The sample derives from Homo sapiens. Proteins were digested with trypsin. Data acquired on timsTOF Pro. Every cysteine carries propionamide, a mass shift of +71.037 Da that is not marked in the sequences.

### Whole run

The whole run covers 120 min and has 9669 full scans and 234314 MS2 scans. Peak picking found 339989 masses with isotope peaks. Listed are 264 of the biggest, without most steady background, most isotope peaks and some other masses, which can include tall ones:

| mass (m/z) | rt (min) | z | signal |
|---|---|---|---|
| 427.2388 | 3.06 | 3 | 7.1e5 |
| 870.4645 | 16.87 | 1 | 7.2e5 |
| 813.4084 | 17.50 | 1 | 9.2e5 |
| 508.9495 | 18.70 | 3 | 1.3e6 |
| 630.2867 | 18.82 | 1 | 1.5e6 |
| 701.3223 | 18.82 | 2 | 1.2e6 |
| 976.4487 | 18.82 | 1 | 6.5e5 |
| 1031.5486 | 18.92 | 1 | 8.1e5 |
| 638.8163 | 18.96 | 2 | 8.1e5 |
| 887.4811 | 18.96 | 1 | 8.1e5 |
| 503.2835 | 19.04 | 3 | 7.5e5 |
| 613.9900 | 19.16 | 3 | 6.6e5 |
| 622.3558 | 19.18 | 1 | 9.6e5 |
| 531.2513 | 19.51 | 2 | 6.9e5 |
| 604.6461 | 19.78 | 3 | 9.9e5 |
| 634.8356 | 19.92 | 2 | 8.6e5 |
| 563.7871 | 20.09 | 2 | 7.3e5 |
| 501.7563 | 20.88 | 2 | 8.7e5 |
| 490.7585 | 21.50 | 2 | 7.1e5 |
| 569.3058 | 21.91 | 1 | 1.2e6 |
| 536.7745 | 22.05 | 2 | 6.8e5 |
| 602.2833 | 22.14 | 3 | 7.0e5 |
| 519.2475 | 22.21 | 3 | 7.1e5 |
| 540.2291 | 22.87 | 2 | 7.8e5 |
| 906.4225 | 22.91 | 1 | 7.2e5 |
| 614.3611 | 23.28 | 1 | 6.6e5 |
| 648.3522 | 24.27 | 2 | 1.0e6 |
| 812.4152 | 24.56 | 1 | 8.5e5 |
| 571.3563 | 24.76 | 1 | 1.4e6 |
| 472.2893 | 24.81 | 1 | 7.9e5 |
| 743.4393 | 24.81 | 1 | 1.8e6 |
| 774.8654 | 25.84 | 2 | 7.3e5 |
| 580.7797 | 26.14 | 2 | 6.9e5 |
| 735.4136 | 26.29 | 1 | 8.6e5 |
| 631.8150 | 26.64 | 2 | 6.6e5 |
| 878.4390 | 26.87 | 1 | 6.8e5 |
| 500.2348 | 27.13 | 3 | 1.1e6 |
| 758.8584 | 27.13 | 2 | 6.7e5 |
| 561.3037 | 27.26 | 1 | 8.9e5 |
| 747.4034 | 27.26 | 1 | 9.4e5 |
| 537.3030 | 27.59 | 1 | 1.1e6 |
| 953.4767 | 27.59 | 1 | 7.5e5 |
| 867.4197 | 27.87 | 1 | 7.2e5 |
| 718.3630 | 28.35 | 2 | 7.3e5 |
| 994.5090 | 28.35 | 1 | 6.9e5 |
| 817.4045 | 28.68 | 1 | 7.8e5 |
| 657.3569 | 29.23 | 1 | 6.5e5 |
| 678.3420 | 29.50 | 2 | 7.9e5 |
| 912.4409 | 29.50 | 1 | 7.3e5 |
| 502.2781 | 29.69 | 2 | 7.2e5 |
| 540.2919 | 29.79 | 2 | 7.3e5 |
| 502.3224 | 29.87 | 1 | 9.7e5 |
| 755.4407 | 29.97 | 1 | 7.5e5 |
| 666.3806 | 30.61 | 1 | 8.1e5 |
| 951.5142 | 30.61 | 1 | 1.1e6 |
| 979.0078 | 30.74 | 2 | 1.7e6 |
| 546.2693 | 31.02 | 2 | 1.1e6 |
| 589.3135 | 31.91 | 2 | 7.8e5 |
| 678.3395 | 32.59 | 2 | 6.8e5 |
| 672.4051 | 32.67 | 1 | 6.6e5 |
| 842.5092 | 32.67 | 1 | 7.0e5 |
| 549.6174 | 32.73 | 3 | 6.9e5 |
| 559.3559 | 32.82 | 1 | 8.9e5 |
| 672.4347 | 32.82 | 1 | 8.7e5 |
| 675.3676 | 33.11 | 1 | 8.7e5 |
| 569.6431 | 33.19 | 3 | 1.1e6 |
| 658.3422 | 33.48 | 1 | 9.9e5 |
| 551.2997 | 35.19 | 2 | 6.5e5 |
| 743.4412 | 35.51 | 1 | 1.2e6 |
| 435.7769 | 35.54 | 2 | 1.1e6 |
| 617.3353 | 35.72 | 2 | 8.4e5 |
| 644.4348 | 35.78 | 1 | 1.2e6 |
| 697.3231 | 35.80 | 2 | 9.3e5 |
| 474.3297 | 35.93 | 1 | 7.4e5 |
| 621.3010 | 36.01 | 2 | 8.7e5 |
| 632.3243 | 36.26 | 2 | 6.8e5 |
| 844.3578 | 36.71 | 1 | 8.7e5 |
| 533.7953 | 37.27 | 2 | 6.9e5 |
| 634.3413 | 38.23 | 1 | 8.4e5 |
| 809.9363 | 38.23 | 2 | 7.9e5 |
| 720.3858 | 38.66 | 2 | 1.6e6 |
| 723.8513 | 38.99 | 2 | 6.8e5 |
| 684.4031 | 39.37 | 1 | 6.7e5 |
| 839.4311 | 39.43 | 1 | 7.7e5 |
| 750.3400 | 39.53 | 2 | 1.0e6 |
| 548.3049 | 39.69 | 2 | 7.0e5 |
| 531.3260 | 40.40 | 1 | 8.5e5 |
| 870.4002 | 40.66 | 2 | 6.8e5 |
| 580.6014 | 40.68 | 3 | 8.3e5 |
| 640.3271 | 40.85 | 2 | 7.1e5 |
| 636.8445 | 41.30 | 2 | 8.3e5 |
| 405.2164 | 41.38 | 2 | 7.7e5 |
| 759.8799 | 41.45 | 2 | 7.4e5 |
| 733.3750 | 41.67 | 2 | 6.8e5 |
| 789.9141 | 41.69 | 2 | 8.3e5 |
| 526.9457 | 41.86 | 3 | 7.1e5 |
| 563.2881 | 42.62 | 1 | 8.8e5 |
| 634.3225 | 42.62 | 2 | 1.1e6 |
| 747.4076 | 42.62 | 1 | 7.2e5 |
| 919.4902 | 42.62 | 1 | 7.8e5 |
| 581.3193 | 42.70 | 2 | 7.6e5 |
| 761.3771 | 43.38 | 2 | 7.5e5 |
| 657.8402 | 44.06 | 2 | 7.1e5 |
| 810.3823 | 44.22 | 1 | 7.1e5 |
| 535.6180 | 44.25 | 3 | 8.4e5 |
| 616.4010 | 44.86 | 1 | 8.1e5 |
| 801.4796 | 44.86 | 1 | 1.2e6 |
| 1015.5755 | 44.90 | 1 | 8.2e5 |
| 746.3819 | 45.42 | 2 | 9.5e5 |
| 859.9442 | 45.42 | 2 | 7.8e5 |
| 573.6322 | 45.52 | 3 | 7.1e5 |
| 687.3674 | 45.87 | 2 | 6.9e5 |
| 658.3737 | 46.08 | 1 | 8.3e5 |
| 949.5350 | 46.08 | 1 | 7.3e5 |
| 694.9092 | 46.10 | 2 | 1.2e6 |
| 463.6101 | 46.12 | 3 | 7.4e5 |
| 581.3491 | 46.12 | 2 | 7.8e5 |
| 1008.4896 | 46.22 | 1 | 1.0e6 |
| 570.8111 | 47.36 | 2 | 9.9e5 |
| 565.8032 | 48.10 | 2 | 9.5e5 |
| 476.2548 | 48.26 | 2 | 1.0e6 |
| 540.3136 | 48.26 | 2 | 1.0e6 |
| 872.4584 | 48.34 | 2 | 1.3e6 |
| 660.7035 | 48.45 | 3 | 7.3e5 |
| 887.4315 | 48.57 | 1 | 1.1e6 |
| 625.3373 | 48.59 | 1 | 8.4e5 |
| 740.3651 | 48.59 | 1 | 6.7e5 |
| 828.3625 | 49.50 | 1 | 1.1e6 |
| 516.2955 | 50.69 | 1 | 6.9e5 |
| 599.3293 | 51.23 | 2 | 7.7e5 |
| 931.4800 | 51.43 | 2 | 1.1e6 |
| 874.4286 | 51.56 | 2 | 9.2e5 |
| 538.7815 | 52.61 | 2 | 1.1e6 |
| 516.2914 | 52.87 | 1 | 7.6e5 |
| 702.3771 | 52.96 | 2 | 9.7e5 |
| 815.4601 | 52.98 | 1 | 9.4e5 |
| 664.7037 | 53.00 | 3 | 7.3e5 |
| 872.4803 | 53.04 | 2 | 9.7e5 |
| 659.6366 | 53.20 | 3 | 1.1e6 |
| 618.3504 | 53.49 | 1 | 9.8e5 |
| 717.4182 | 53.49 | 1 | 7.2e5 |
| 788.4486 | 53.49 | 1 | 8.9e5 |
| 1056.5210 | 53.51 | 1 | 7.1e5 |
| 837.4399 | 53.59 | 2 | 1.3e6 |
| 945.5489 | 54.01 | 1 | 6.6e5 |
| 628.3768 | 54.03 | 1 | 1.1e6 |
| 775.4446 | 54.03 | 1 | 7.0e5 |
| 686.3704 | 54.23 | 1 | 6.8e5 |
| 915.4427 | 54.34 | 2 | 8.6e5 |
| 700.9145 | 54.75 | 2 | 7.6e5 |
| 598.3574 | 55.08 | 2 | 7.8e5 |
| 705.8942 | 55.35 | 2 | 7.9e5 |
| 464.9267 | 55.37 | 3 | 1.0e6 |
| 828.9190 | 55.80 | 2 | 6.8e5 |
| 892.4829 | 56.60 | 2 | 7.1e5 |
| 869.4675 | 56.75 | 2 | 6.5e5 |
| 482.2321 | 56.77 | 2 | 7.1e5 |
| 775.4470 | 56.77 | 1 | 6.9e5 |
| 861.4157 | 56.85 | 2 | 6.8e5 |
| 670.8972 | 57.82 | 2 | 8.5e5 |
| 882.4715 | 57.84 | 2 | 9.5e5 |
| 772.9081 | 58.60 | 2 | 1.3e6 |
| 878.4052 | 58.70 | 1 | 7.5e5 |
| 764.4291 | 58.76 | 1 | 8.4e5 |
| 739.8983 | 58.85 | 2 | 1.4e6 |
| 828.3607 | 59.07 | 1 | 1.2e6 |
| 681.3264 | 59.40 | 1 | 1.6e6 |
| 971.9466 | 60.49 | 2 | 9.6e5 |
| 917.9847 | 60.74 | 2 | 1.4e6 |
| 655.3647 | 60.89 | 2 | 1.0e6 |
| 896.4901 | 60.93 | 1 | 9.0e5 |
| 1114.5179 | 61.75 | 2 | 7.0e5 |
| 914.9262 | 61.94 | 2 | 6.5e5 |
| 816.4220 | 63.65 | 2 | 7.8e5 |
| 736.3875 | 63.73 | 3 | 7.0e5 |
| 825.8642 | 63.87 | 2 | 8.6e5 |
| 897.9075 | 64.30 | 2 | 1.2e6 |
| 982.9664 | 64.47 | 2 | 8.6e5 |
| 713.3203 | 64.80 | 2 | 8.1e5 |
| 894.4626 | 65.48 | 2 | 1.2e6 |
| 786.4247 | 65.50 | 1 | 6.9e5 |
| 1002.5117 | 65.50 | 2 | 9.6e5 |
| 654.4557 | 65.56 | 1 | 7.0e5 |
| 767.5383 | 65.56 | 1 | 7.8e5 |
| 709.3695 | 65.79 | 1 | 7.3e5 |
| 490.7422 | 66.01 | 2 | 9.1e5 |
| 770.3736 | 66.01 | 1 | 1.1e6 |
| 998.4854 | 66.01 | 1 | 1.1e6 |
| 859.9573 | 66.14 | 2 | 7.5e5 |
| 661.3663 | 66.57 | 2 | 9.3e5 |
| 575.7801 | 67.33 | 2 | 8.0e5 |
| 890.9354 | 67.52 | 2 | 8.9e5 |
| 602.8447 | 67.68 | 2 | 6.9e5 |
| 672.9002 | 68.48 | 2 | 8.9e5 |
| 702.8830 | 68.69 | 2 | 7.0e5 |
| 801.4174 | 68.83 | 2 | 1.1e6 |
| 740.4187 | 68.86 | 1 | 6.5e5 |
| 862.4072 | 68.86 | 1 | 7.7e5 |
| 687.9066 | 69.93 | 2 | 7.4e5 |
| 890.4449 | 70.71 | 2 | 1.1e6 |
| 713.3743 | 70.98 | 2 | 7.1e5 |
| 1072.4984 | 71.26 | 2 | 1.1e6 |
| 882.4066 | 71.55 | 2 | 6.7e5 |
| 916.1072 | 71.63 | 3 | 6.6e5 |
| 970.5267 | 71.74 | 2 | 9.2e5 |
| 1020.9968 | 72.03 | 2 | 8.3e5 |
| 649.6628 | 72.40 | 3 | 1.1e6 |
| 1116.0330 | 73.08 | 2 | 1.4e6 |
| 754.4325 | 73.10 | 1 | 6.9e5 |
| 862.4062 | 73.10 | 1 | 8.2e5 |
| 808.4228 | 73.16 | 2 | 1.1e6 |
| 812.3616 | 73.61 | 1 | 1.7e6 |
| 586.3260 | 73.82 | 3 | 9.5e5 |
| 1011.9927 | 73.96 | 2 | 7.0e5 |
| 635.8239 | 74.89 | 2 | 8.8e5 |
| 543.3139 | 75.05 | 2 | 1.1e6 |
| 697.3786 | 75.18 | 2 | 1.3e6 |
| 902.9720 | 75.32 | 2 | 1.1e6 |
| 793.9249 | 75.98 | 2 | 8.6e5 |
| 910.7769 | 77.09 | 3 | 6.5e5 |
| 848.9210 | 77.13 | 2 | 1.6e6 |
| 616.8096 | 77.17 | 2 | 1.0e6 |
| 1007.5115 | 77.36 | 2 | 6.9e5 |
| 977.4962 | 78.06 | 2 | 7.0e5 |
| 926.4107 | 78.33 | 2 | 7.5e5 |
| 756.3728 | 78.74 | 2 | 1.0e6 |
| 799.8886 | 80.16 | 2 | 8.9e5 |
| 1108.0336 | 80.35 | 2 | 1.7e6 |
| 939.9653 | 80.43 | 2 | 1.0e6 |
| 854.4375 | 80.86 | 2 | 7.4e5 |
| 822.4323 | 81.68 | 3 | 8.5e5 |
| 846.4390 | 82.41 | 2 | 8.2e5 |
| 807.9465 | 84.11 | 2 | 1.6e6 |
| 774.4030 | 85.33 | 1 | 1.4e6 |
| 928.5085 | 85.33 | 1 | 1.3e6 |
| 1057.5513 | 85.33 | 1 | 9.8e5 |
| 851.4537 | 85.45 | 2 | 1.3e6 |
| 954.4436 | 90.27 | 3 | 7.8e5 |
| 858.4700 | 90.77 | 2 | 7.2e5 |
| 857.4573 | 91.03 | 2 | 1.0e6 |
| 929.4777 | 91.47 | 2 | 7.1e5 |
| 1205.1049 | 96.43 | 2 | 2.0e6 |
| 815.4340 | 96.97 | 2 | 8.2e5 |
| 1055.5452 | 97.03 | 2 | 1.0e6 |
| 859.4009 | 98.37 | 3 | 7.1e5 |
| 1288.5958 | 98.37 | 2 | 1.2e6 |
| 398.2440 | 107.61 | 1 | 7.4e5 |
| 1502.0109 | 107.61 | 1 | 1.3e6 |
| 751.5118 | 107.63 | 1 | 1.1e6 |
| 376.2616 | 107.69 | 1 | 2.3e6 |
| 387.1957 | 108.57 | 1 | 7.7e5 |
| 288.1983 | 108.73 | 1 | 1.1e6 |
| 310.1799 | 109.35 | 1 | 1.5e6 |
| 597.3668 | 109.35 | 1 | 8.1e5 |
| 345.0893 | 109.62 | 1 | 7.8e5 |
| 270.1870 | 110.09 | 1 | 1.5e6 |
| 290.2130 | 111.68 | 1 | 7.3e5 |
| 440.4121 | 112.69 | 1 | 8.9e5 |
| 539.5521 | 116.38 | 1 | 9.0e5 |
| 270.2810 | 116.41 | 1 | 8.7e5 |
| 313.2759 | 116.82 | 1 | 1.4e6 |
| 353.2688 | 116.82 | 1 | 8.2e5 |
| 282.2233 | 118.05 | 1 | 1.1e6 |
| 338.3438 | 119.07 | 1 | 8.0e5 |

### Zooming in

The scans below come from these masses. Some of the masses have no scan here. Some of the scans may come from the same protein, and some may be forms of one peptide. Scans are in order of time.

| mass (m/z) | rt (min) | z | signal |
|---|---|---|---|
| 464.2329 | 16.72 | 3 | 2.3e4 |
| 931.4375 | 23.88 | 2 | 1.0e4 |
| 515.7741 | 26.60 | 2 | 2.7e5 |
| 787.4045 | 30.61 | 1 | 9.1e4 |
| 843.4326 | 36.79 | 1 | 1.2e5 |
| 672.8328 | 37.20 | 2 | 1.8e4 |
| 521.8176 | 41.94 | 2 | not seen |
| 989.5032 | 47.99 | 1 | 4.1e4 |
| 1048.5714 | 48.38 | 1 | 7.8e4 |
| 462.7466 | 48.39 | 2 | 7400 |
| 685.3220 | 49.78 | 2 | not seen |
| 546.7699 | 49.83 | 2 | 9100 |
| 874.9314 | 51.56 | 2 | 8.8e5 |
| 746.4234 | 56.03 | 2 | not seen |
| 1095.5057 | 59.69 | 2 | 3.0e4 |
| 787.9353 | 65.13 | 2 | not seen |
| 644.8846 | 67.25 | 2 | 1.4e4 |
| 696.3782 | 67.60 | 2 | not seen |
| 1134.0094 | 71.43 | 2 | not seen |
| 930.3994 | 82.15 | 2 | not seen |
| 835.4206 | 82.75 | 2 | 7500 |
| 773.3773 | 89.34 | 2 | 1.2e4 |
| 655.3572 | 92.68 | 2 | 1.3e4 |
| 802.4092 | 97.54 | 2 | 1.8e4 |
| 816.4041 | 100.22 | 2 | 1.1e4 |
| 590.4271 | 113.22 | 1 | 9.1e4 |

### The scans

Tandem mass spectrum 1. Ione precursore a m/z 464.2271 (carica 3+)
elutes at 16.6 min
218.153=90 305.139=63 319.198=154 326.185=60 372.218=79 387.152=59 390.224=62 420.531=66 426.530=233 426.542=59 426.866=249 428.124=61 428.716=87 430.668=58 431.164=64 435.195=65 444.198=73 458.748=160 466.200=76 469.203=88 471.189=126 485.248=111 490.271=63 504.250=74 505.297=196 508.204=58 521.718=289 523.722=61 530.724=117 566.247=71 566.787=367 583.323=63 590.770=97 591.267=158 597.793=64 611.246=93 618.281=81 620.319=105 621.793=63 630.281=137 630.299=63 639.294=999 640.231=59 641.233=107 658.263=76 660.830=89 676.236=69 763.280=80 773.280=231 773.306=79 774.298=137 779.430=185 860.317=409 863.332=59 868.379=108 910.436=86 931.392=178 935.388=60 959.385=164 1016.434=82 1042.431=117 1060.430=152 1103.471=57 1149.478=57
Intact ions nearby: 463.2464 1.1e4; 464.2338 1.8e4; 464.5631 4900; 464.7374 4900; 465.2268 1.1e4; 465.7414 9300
ID: LPCRDDDSVTAK
Posterior probability: 99%
Fragment ions:
639.29: y11²⁺
426.87: y11³⁺+i
426.53: y11³⁺
505.30: y5
319.20: y3
630.28: y11-H2O²⁺
868.38: b7-H2O
620.32: y6
590.77: y10²⁺
218.15: y2
658.26: int PCRDD

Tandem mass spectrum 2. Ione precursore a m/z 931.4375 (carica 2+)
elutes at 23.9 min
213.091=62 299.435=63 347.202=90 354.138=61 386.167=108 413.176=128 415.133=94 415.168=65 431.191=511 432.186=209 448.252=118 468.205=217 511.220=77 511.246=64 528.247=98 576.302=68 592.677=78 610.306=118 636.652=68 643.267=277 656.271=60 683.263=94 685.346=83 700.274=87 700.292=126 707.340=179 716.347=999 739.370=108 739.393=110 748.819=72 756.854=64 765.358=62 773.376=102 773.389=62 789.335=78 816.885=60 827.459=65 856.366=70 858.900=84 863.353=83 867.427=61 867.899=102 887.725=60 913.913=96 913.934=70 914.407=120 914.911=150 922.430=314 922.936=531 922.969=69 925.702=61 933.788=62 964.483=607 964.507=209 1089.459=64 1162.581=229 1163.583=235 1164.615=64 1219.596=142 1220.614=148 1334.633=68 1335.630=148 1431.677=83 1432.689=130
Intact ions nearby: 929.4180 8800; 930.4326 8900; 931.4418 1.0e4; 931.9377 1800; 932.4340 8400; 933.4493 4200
ID: QTSNPN(+0.98)GPTPQYQTTAR
Posterior probability: 99%
Fragment ions:
716.35: y13²⁺
964.48: y8
922.94: parent-NH3²⁺
431.19: b4
922.43: parent-H2O²⁺
643.27: b6
1163.58: y10+i
1162.58: y10
468.21: int PN(+0.98)GPT
707.34: y13-H2O²⁺
1219.60: y11
1432.69: y13+i
413.18: b4-H2O
700.29: b7
448.25: y4
610.31: y11²⁺
739.37: y6
773.38: y14²⁺
528.25: b5
683.26: b7-NH3
347.20: y3
858.90: y16-NH3²⁺
1431.68: y13
511.22: b5-NH3
576.30: y5
1334.63: y12
213.09: b2-NH3
867.43: y7
816.89: y15²⁺

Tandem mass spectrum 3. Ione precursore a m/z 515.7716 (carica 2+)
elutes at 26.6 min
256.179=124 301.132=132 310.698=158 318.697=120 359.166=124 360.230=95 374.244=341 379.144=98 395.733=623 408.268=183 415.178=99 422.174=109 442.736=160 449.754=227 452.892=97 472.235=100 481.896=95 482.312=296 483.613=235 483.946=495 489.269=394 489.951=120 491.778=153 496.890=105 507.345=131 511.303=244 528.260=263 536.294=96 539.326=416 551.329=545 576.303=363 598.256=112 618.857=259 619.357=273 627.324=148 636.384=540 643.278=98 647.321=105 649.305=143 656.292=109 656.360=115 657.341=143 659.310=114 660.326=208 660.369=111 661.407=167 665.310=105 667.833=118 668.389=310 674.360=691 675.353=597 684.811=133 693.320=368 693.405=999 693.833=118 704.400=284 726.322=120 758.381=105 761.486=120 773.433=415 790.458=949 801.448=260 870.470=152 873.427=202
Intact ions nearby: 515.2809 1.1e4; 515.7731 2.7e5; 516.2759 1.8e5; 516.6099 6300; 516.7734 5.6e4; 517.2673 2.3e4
ID: NDPKSINSR
Posterior probability: 90%
Fragment ions:
489.27: y4
576.30: y5
704.40: y6
801.45: y7
359.17: y3-NH3

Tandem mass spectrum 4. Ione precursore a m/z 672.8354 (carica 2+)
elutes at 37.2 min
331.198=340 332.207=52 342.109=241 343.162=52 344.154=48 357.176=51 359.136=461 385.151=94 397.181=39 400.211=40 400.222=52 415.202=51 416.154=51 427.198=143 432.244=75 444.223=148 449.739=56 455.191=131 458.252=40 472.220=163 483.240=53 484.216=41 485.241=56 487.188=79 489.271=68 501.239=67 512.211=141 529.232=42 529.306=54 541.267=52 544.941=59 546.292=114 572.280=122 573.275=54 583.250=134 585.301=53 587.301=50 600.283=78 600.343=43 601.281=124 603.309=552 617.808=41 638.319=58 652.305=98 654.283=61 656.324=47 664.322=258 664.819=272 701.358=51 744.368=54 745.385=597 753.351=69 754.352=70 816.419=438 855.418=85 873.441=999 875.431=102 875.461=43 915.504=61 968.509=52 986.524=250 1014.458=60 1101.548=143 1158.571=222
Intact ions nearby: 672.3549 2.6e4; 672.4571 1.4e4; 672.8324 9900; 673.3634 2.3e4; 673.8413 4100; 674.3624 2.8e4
ID: WGDLGAAAGGGTPSK
Posterior probability: 99%
Fragment ions:
873.44: y11
745.39: y9
603.31: y7
359.14: b3
816.42: y10
331.20: y3
664.82: parent-NH3²⁺+i
664.32: parent-NH3²⁺
986.52: y12
1158.57: y14
472.22: b4
444.22: a4
1101.55: y13
572.28: a6
546.29: y6
855.42: y11-H2O
600.28: b6
432.24: y4
489.27: y5
1014.46: b12
585.30: y7-H2O
343.16: int GDLG
968.51: y12-H2O
357.18: int DLGA
656.32: y8-H2O
529.23: b5

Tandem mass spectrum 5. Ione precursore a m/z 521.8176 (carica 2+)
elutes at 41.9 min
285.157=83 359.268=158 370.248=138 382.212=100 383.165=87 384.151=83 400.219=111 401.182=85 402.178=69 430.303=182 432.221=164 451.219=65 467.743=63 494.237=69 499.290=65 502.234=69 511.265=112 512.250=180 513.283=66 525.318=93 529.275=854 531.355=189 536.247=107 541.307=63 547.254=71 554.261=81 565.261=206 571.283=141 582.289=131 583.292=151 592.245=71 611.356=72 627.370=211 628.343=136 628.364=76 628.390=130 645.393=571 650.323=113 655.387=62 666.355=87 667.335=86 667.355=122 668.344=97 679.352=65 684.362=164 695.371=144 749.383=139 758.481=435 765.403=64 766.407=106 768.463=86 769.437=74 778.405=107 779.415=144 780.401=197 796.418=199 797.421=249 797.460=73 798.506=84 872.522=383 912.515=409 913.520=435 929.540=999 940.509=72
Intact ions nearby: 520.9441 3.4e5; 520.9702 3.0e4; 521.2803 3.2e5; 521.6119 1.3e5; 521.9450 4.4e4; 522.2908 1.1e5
ID: IGNLNTAIVK
Posterior probability: 50%
Close rivals: IGNLNTALVK 50%
The sequence fits with Ile and with Leu.
Fragment ions, assuming the first:
929.54: y9
645.39: y6
758.48: y7
913.52: y9-NH3+i
912.52: y9-NH3
872.52: y8
627.37: y6-H2O
531.36: y5
430.30: y4
684.36: b7
359.27: y3
400.22: int LNTA
666.36: b7-H2O
667.34: b7-NH3
285.16: b3
628.36: y6-NH3
797.46: b8

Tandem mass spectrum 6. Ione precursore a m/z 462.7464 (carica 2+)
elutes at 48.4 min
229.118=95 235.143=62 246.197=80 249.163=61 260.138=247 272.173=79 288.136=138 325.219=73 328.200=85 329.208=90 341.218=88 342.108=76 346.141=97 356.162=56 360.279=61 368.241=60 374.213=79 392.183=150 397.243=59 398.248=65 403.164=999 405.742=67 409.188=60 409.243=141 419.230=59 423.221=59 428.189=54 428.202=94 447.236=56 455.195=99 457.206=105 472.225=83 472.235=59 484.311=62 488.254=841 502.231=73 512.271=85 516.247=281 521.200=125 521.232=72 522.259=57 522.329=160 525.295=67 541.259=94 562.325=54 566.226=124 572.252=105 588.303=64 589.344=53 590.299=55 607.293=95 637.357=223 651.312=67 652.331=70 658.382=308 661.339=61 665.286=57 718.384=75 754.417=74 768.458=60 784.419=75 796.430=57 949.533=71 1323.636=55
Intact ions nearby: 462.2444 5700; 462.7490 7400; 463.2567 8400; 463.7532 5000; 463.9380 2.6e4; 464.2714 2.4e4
ID: GT(-18.01)FDIYVK
Posterior probability: 85%
Fragment ions:
403.16: b4
488.25: a5
516.25: b5
260.14: a3
637.36: y5
522.33: y4
392.18: int DIY
409.24: y3
288.14: b3
346.14: int T(-18.01)FD
784.42: y6

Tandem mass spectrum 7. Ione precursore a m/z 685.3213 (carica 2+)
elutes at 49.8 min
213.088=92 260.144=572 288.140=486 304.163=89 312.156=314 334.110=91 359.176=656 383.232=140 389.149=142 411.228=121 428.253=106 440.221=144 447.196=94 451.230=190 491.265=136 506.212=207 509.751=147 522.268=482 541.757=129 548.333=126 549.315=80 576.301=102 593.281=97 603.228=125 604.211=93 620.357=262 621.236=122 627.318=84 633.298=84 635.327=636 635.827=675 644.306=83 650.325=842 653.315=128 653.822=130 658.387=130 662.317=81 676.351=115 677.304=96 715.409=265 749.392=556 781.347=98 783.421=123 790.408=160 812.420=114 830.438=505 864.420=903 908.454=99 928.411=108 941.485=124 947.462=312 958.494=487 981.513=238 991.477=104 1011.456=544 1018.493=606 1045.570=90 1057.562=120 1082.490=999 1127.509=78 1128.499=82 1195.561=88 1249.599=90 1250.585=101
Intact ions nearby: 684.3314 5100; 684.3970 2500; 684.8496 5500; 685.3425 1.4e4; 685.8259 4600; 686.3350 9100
ID: CLAM(+15.99)DVQAFER
Posterior probability: 99%
Fragment ions:
1082.49: y9
864.42: y7
650.33: y5
359.18: b3
1018.49: y9-CH4SO
260.14: a2
749.39: y6
1011.46: y8
288.14: b2
522.27: y4
947.46: y8-CH4SO
506.21: b4
451.23: y3
509.75: y9-CH4SO²⁺
653.82: parent-CH4SO²⁺+i
541.76: y9²⁺
653.32: parent-CH4SO²⁺
603.23: b5-H2O
621.24: b5
304.16: y2
1195.56: y10
633.30: y5-NH3
Probably mixed in: VPDVQDGELQLR [z=2] - b3 312.16, y5 658.39, y6 715.41, y7 830.44, y8 958.49, y9 1057.56

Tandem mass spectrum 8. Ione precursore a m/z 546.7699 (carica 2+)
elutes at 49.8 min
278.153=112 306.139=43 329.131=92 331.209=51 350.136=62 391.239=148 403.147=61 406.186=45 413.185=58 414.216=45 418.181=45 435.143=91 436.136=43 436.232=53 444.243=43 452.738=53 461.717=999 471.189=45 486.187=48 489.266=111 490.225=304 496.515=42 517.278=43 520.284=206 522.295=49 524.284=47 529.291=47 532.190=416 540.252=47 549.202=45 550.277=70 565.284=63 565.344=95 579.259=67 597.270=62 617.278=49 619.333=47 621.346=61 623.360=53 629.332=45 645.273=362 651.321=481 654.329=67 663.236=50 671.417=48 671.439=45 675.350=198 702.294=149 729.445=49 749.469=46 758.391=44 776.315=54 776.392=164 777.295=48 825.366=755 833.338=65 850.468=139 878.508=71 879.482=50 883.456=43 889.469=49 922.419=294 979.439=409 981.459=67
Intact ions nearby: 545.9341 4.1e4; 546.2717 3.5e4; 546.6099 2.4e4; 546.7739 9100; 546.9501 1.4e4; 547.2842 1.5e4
ID: LGPCMEIMK
Posterior probability: 99%
Fragment ions:
461.72: y7²⁺
825.37: y6
651.32: y5
532.19: int PCME
979.44: y8
645.27: int PCMEI
490.23: y8²⁺
922.42: y7
520.28: y4
702.29: b6
391.24: y3
278.15: y2
403.15: int PCM
413.19: y6²⁺
776.32: int PCMEIM

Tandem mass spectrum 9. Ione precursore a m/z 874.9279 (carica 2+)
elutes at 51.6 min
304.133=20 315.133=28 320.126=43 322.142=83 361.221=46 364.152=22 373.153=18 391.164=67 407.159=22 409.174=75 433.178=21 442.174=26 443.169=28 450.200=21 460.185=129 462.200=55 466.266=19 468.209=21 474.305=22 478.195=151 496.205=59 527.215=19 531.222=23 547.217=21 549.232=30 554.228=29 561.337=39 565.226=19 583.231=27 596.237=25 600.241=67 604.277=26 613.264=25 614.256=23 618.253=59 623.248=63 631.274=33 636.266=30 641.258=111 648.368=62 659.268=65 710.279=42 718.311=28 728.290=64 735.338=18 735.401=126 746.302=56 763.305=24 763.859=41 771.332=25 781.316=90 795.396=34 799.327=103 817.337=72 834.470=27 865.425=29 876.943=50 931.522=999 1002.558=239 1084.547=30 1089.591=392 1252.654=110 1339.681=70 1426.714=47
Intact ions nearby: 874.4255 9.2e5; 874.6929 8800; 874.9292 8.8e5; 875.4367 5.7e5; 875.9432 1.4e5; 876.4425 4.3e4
ID: no reliable match
Seems to contain ions of: SAYSSYSAPVSSSLSVR [z=2] - b3 322.14, y3 361.22, b4 409.17, y4 474.31, b5 496.21, y5 561.34, y6 648.37, b6 659.27, y7 735.40, b7 746.30, b8 817.34, y8 834.47, y9 931.52, y10 1002.56, y11 1089.59, y12 1252.65, y13 1339.68, y14 1426.71

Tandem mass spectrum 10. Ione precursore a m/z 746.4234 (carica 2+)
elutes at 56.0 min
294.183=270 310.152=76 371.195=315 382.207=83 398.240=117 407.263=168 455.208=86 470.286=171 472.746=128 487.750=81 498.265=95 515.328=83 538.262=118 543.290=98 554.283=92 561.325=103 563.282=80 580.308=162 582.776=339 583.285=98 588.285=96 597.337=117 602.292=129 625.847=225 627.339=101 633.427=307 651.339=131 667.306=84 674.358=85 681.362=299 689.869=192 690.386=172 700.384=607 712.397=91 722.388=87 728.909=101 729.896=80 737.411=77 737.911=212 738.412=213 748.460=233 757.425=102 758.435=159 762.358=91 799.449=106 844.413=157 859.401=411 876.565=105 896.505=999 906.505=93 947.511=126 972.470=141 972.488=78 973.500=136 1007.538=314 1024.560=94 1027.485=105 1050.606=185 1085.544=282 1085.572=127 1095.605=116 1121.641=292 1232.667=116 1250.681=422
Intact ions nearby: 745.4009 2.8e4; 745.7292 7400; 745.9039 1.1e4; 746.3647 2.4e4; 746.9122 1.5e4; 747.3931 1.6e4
ID: LQEACKDILLFK
Posterior probability: 99%
Fragment ions:
1250.68: y10
859.40: b7
371.20: b3
633.43: y5
681.36: y11-NH3²⁺
1121.64: y9
294.18: y2
748.46: y6
625.85: y10²⁺
738.41: parent-NH3²⁺+i
737.91: parent-NH3²⁺
689.87: y11²⁺
1050.61: y8
407.26: y3
1085.57: b9
1232.67: y10-H2O
876.57: y7
561.33: y9²⁺
543.29: b9²⁺
972.49: b8
737.41: parent-H2O²⁺

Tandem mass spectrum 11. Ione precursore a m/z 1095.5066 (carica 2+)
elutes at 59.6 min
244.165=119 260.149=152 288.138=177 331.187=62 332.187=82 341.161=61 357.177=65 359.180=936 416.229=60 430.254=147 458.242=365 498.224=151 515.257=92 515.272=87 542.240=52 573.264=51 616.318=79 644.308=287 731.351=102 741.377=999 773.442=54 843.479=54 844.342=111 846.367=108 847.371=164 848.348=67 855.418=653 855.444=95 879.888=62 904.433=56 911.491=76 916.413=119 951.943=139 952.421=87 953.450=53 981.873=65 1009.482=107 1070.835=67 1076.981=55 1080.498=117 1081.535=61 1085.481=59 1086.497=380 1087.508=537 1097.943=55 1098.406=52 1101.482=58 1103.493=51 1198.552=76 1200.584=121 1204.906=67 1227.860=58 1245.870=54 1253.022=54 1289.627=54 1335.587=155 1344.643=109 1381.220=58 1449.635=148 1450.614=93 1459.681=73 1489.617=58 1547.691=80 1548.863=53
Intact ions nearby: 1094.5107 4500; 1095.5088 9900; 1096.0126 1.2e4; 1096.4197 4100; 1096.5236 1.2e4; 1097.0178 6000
ID: unassigned

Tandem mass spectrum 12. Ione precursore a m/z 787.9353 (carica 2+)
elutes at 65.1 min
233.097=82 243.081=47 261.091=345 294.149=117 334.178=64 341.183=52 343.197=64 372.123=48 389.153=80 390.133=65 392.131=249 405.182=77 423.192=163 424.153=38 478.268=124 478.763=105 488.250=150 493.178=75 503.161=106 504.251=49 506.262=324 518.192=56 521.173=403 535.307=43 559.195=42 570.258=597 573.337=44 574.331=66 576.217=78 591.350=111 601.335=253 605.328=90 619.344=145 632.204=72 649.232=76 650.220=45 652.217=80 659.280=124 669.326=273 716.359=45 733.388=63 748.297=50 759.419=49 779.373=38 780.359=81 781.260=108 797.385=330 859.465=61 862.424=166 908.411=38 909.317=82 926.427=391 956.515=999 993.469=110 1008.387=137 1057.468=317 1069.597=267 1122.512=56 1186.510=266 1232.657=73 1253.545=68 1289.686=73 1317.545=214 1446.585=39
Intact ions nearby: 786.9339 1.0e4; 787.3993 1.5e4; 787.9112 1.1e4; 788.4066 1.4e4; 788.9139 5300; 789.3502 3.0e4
ID: ATLGYLPTQQDVLR
Posterior probability: 90%
Fragment ions:
956.52: y8
506.26: b5
1069.60: y9
601.34: b6-H2O
488.25: b5-H2O
619.34: b6
478.27: a5
591.35: a6
478.76: y8²⁺
1232.66: y10
1289.69: y11
334.18: int LGY
343.20: b4
859.47: y7
535.31: y9²⁺

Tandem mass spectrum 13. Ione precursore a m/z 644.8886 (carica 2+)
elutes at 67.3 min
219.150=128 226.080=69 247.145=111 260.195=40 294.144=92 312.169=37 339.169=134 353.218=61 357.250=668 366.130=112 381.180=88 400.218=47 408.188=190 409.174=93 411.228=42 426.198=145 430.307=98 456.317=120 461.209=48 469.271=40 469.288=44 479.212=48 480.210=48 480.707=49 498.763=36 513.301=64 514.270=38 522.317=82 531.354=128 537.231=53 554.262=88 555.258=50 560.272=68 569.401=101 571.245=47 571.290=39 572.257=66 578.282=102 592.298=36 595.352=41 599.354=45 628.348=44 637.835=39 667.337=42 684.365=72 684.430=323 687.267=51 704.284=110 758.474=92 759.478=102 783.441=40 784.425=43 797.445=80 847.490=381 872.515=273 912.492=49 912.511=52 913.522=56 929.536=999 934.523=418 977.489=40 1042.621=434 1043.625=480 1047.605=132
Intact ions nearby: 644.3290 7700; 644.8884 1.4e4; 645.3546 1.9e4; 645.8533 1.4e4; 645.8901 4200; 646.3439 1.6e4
ID: VFIGNLNTALVK
Posterior probability: 65%
Close rivals: VFIGNLNTAIVK 30%
The sequence fits with Ile and with Leu.
Fragment ions, assuming the first:
929.54: y9
1043.63: y10+i
1042.62: y10
872.52: y8
219.15: a2
531.35: y5
247.15: b2
430.31: y4
758.47: y7
513.30: y10-NH3²⁺
913.52: y9-NH3+i
912.51: y9-NH3
912.49: b9-H2O
400.22: int LNTA
595.35: y11²⁺
514.27: b5-NH3
Probably mixed in: ENLSYDLVPLK [z=2] - y2 260.20, y3 357.25, y4 456.32, y5 569.40, y6 684.43, y7 847.49, y8 934.52, y9 1047.61

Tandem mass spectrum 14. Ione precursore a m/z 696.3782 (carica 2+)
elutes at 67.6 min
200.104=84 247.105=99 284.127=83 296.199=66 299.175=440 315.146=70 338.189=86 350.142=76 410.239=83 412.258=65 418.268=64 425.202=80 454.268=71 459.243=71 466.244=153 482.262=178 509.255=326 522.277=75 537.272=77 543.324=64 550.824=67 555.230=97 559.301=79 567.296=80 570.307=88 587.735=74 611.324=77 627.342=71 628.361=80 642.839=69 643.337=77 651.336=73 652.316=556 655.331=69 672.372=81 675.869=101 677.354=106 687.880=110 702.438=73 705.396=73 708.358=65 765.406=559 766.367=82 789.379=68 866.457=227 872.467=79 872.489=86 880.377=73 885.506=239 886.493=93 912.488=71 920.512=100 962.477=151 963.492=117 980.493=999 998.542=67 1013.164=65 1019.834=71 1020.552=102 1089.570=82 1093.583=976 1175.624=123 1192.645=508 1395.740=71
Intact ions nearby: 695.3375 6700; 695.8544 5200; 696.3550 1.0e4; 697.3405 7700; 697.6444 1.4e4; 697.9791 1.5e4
ID: AQVLNTLWQYR
Posterior probability: 99%
Fragment ions:
980.49: y7
1093.58: y8
765.41: y5
652.32: y4
1192.65: y9
299.18: b3
866.46: y6
466.24: y3
962.48: y7-H2O
1175.62: y9-NH3
338.19: y2
200.10: b2
627.34: b6
315.15: int WQ
412.26: b4

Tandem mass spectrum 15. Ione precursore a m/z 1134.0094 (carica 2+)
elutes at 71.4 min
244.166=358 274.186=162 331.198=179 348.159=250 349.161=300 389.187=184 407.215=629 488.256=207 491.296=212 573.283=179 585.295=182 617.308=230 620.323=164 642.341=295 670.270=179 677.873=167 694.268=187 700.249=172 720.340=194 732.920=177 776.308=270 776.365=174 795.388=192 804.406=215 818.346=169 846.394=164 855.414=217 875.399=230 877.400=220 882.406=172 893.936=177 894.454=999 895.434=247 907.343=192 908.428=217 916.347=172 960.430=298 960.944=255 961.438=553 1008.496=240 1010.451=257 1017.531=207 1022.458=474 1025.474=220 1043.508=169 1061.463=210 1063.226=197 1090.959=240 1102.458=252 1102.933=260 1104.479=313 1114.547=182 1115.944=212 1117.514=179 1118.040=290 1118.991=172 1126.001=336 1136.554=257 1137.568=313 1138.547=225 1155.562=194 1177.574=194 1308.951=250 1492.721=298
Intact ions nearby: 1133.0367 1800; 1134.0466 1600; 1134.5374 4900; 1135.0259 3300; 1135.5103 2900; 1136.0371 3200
ID: FAEPDSEENIIFEENMQPK
Posterior probability: 90%
Fragment ions:
1022.46: y8
244.17: y2
960.43: y16²⁺
776.31: b7
348.16: b3
617.31: y5
875.40: y7
1117.51: y9-H2O

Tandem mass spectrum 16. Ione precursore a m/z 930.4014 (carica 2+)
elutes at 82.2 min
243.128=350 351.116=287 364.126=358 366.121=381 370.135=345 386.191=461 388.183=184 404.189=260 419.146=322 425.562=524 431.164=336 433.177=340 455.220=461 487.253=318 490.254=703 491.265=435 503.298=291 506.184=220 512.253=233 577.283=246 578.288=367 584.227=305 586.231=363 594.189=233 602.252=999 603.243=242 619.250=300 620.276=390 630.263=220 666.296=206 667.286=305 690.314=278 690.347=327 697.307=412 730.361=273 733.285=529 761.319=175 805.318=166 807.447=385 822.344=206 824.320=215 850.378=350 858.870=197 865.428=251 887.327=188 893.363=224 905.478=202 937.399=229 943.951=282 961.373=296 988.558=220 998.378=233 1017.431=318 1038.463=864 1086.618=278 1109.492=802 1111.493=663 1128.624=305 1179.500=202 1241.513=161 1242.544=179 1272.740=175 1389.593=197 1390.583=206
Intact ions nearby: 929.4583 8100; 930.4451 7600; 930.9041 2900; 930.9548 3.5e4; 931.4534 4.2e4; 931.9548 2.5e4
ID: (+42.01)-TLESM(+15.99)MACCLSDEVK
Posterior probability: 80%
Close rivals: (+42.01)-TLESMM(+15.99)ACCLSDEVK 5%
Localization is not certain.
Fragment ions, assuming the first:
602.25: b5-H2O
1038.46: y8
1109.49: y9
490.25: y4
733.29: b6-H2O
386.19: b3
455.22: b4-H2O
577.28: y5
822.34: b7
858.87: y14²⁺

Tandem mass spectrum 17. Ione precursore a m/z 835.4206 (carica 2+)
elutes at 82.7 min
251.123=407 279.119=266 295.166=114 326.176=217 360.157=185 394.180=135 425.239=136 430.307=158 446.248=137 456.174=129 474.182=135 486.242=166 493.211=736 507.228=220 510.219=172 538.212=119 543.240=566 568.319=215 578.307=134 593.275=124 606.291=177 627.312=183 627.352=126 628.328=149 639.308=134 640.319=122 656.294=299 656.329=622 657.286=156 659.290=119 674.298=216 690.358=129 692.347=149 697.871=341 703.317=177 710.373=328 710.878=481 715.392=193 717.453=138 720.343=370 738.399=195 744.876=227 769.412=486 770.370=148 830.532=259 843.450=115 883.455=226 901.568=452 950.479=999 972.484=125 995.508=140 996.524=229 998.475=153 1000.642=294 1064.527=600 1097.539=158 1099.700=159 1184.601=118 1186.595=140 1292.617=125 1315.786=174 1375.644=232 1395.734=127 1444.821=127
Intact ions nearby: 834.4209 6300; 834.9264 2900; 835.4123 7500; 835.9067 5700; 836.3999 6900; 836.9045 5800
ID: MFVDLNPDSDKIIY
Posterior probability: 99%
Fragment ions:
950.48: y8
493.21: b4
656.33: int PDSDKI
1064.53: y9
543.24: int PDSDK
251.12: a2
720.34: b6
279.12: b2
1375.64: b12
744.88: b13²⁺
738.40: y6
606.29: b5
703.32: b6-NH3
692.35: a6
1292.62: y11
295.17: y2

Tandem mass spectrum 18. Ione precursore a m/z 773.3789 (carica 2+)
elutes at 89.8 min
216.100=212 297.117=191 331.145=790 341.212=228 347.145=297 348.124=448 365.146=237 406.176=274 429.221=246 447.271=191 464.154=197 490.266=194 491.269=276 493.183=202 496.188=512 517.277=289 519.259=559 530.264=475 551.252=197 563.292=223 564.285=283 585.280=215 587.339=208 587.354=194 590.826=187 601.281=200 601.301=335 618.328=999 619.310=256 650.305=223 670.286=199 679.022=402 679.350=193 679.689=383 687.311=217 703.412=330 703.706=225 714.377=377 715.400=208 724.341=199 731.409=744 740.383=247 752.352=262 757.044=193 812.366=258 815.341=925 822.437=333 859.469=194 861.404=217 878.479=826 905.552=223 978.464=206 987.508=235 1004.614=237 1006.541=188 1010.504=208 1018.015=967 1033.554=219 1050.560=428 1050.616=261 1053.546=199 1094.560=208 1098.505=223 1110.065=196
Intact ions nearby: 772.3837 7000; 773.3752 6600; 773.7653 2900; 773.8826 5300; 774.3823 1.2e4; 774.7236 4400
ID: LVYQNIFTAM(+15.99)QAM
Posterior probability: 40%
Close rivals: LVYQNIFTAMQAM(+15.99) 35%
Localization is not certain.
Fragment ions, assuming the first:
618.33: b5
815.34: y7
878.48: b7
331.15: y3-H2O
731.41: b6
519.26: int YQNI
496.19: y4
1050.56: b9
714.38: b6-NH3
601.30: b5-NH3
703.41: a6
978.46: y9-CH4SO

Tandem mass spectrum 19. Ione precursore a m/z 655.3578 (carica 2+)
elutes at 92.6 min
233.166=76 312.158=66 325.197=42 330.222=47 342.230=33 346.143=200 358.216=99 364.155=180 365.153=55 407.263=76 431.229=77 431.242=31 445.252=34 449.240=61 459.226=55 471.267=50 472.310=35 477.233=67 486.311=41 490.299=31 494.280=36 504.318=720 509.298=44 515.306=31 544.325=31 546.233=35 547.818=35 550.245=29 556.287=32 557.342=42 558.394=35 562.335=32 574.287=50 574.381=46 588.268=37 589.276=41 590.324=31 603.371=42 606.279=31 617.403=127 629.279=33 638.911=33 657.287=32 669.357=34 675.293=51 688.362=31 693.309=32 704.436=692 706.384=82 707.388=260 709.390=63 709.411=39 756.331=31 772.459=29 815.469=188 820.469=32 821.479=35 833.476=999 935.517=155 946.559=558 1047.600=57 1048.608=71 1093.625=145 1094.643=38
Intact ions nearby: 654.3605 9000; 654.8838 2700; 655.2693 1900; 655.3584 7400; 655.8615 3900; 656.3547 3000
ID: ESFIESLPFLK
Posterior probability: 99%
Fragment ions:
833.48: y7
504.32: y4
704.44: y6
946.56: y8
346.14: b3-H2O
815.47: y7-H2O
364.16: b3
1093.63: y9
617.40: y5
407.26: y3
477.23: b4
449.24: a4
459.23: b4-H2O
675.29: b6-H2O
588.27: b5-H2O
693.31: b6
606.28: b5

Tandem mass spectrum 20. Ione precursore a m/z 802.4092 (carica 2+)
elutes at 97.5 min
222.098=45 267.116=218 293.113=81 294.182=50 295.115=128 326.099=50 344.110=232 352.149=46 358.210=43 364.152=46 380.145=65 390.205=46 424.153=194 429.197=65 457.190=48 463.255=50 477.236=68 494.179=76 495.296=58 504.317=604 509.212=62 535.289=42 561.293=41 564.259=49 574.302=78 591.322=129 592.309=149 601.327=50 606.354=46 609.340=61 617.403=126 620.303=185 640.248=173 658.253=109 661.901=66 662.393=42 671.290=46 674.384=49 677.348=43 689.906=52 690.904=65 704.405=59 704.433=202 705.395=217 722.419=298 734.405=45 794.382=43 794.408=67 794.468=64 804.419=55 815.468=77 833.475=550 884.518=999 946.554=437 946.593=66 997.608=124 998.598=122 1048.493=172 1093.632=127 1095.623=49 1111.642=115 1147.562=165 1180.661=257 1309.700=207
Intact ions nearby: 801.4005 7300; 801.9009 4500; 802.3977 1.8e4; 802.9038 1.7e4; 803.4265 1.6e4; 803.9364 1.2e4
Compared with scan 19, the neutral mass is about 294.10 Da heavier. The peaks in common include that scan's y4, y5, y6, y7, y8 and y9. Moved by the same mass: that scan's b3 to 658.25 (b5 here).
ID: MYESFIESLPFLK
Posterior probability: 99%
Fragment ions:
504.32: y4
833.48: y7
946.55: y8
1180.66: y10
267.12: a2
1309.70: y11
704.43: y6
424.15: b3
640.25: b5-H2O
1093.63: y9
617.40: y5
658.25: b5
293.11: int YE
815.47: y7-H2O
477.24: int ESFI
380.15: int YES
364.15: int ESF
390.21: int FIE
358.21: int LPF

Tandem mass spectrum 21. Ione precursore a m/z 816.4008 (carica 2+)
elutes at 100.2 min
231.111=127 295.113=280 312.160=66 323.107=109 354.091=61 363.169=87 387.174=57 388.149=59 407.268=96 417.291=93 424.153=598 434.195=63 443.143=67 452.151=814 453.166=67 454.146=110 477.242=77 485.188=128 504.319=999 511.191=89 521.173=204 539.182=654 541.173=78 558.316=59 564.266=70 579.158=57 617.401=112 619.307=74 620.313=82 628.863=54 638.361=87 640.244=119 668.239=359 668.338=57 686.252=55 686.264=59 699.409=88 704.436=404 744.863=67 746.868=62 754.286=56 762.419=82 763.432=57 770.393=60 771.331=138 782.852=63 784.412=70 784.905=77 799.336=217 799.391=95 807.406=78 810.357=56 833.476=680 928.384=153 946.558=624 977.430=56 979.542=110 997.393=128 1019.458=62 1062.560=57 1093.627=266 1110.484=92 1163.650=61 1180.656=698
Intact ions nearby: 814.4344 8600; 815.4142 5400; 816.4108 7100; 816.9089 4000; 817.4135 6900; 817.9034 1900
Against scan 20, this peptide measures about 27.98 Da heavier. Recurring here: that scan's y4, y5, y6, y7, y8, y9 and y10. Moved by the same mass: scan 20's b5 to 686.25.
ID: (+27.99)-MYESFIESLPFLK
Posterior probability: 90%
Fragment ions:
504.32: y4
452.15: b3
1180.66: y10
833.48: y7
539.18: b4
946.56: y8
424.15: a3
704.44: y6
668.24: b5-H2O
295.11: a2
1093.63: y9
799.34: b6
521.17: b4-H2O
928.38: b7
997.39: b8-H2O
617.40: y5
323.11: b2
407.27: y3
1110.48: b9-H2O
511.19: a4
807.41: parent-H2O²⁺
1163.65: y10-NH3
686.25: b5

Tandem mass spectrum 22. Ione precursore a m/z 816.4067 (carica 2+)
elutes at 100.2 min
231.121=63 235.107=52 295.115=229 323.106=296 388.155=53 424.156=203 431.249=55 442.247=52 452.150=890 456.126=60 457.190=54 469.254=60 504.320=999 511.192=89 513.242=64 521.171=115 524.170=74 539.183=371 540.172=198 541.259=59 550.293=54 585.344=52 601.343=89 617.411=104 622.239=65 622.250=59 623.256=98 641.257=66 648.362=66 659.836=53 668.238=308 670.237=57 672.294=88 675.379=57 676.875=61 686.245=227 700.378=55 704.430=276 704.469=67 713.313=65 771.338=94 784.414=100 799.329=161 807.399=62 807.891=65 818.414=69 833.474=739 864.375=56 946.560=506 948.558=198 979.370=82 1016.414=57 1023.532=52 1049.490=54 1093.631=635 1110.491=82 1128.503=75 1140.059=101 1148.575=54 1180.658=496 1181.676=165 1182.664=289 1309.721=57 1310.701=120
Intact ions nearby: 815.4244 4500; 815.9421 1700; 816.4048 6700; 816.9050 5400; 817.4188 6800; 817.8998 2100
Same precursor as scan 21 and at about the same time. The peaks in common include that scan's b6, y4, y5, y6, y7, y8, y9 and y10.
ID: (+27.99)-MYESFIESLPFLK
Posterior probability: 90%
Fragment ions:
504.32: y4
452.15: b3
833.47: y7
1093.63: y9
946.56: y8
1180.66: y10
539.18: b4
668.24: b5-H2O
323.11: b2
704.43: y6
295.12: a2
686.25: b5
424.16: a3
799.33: b6
521.17: b4-H2O
617.41: y5
771.34: a6
1110.49: b9-H2O
1128.50: b9
807.89: parent-NH3²⁺
807.40: parent-H2O²⁺
1309.72: y11
235.11: int SF

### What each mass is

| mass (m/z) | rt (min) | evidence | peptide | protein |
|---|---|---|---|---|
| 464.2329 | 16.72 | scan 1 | LPCRDDDSVTAK | GIT2 |
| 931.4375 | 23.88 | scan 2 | QTSNPN(+0.98)GPTPQYQTTAR | PKP4 |
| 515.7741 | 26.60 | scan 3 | NDPKSINSR | RALY (or a close relative) |
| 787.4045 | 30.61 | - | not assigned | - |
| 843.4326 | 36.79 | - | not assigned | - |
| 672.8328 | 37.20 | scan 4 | WGDLGAAAGGGTPSK | PRKAR2B |
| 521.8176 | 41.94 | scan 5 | IGNLNTAIVK (I or L uncertain) | RALY (or a close relative) |
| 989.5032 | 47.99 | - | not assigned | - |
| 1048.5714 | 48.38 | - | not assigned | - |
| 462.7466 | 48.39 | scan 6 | GT(-18.01)FDIYVK | PRKAR2B |
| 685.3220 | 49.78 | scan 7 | CLAM(+15.99)DVQAFER | PRKAR2B |
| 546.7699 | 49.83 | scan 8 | LGPCMEIMK | PRKAR2B |
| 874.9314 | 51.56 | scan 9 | not assigned | - |
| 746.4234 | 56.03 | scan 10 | LQEACKDILLFK | PRKAR2B (or a close relative) |
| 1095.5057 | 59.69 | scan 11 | not assigned | - |
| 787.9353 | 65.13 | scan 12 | ATLGYLPTQQDVLR | GNA11 |
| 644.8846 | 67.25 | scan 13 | VFIGNLNTALVK (I or L uncertain) | RALY (or a close relative) |
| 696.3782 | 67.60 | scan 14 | AQVLNTLWQYR | PKP4 |
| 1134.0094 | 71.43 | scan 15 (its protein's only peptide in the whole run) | FAEPDSEENIIFEENMQPK | SOS1 (rests on one peptide) |
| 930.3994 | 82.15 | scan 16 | (+42.01)-TLESM(+15.99)MACCLSDEVK (site uncertain) | GNA11 |
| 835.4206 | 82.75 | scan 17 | MFVDLNPDSDKIIY | GNA11 (or a close relative) |
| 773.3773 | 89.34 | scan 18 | LVYQNIFTAM(+15.99)QAM (only a guess) | GNA11 (or a close relative), if the peptide is right |
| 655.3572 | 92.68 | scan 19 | ESFIESLPFLK | PRKAR2B |
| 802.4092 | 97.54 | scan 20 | MYESFIESLPFLK | PRKAR2B |
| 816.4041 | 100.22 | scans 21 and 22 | (+27.99)-MYESFIESLPFLK | PRKAR2B |
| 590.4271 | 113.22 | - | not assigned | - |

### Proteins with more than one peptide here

- Scans 2 and 14: 2 peptides of Plakophilin-4 (PKP4, Q99569). These scans cover residues 295-311 and 985-995 of its 1192 residues.
- Scans 3, 5 and 13: 3 peptides of RNA-binding protein Raly (RALY, Q9UKM9). These scans cover residues 14-34 of its 306 residues. Each could also come from a close relative.
- Scans 4, 6, 7, 8, 10, 19, 20, 21 and 22: 7 peptides of cAMP-dependent protein kinase type II-beta regulatory subunit (PRKAR2B, P31323). These scans cover residues 58-72, 145-156, 197-204, 266-278, 373-383 and 385-393 of its 418 residues. 1 of the peptides could also come from a close relative.
- Scans 12, 16 and 17: 3 peptides of Guanine nucleotide-binding protein subunit alpha-11 (GNA11, P29992). These scans cover residues 2-16, 168-181 and 312-325 of its 359 residues. 1 of the peptides could also come from a close relative. Scan 18 may belong here too.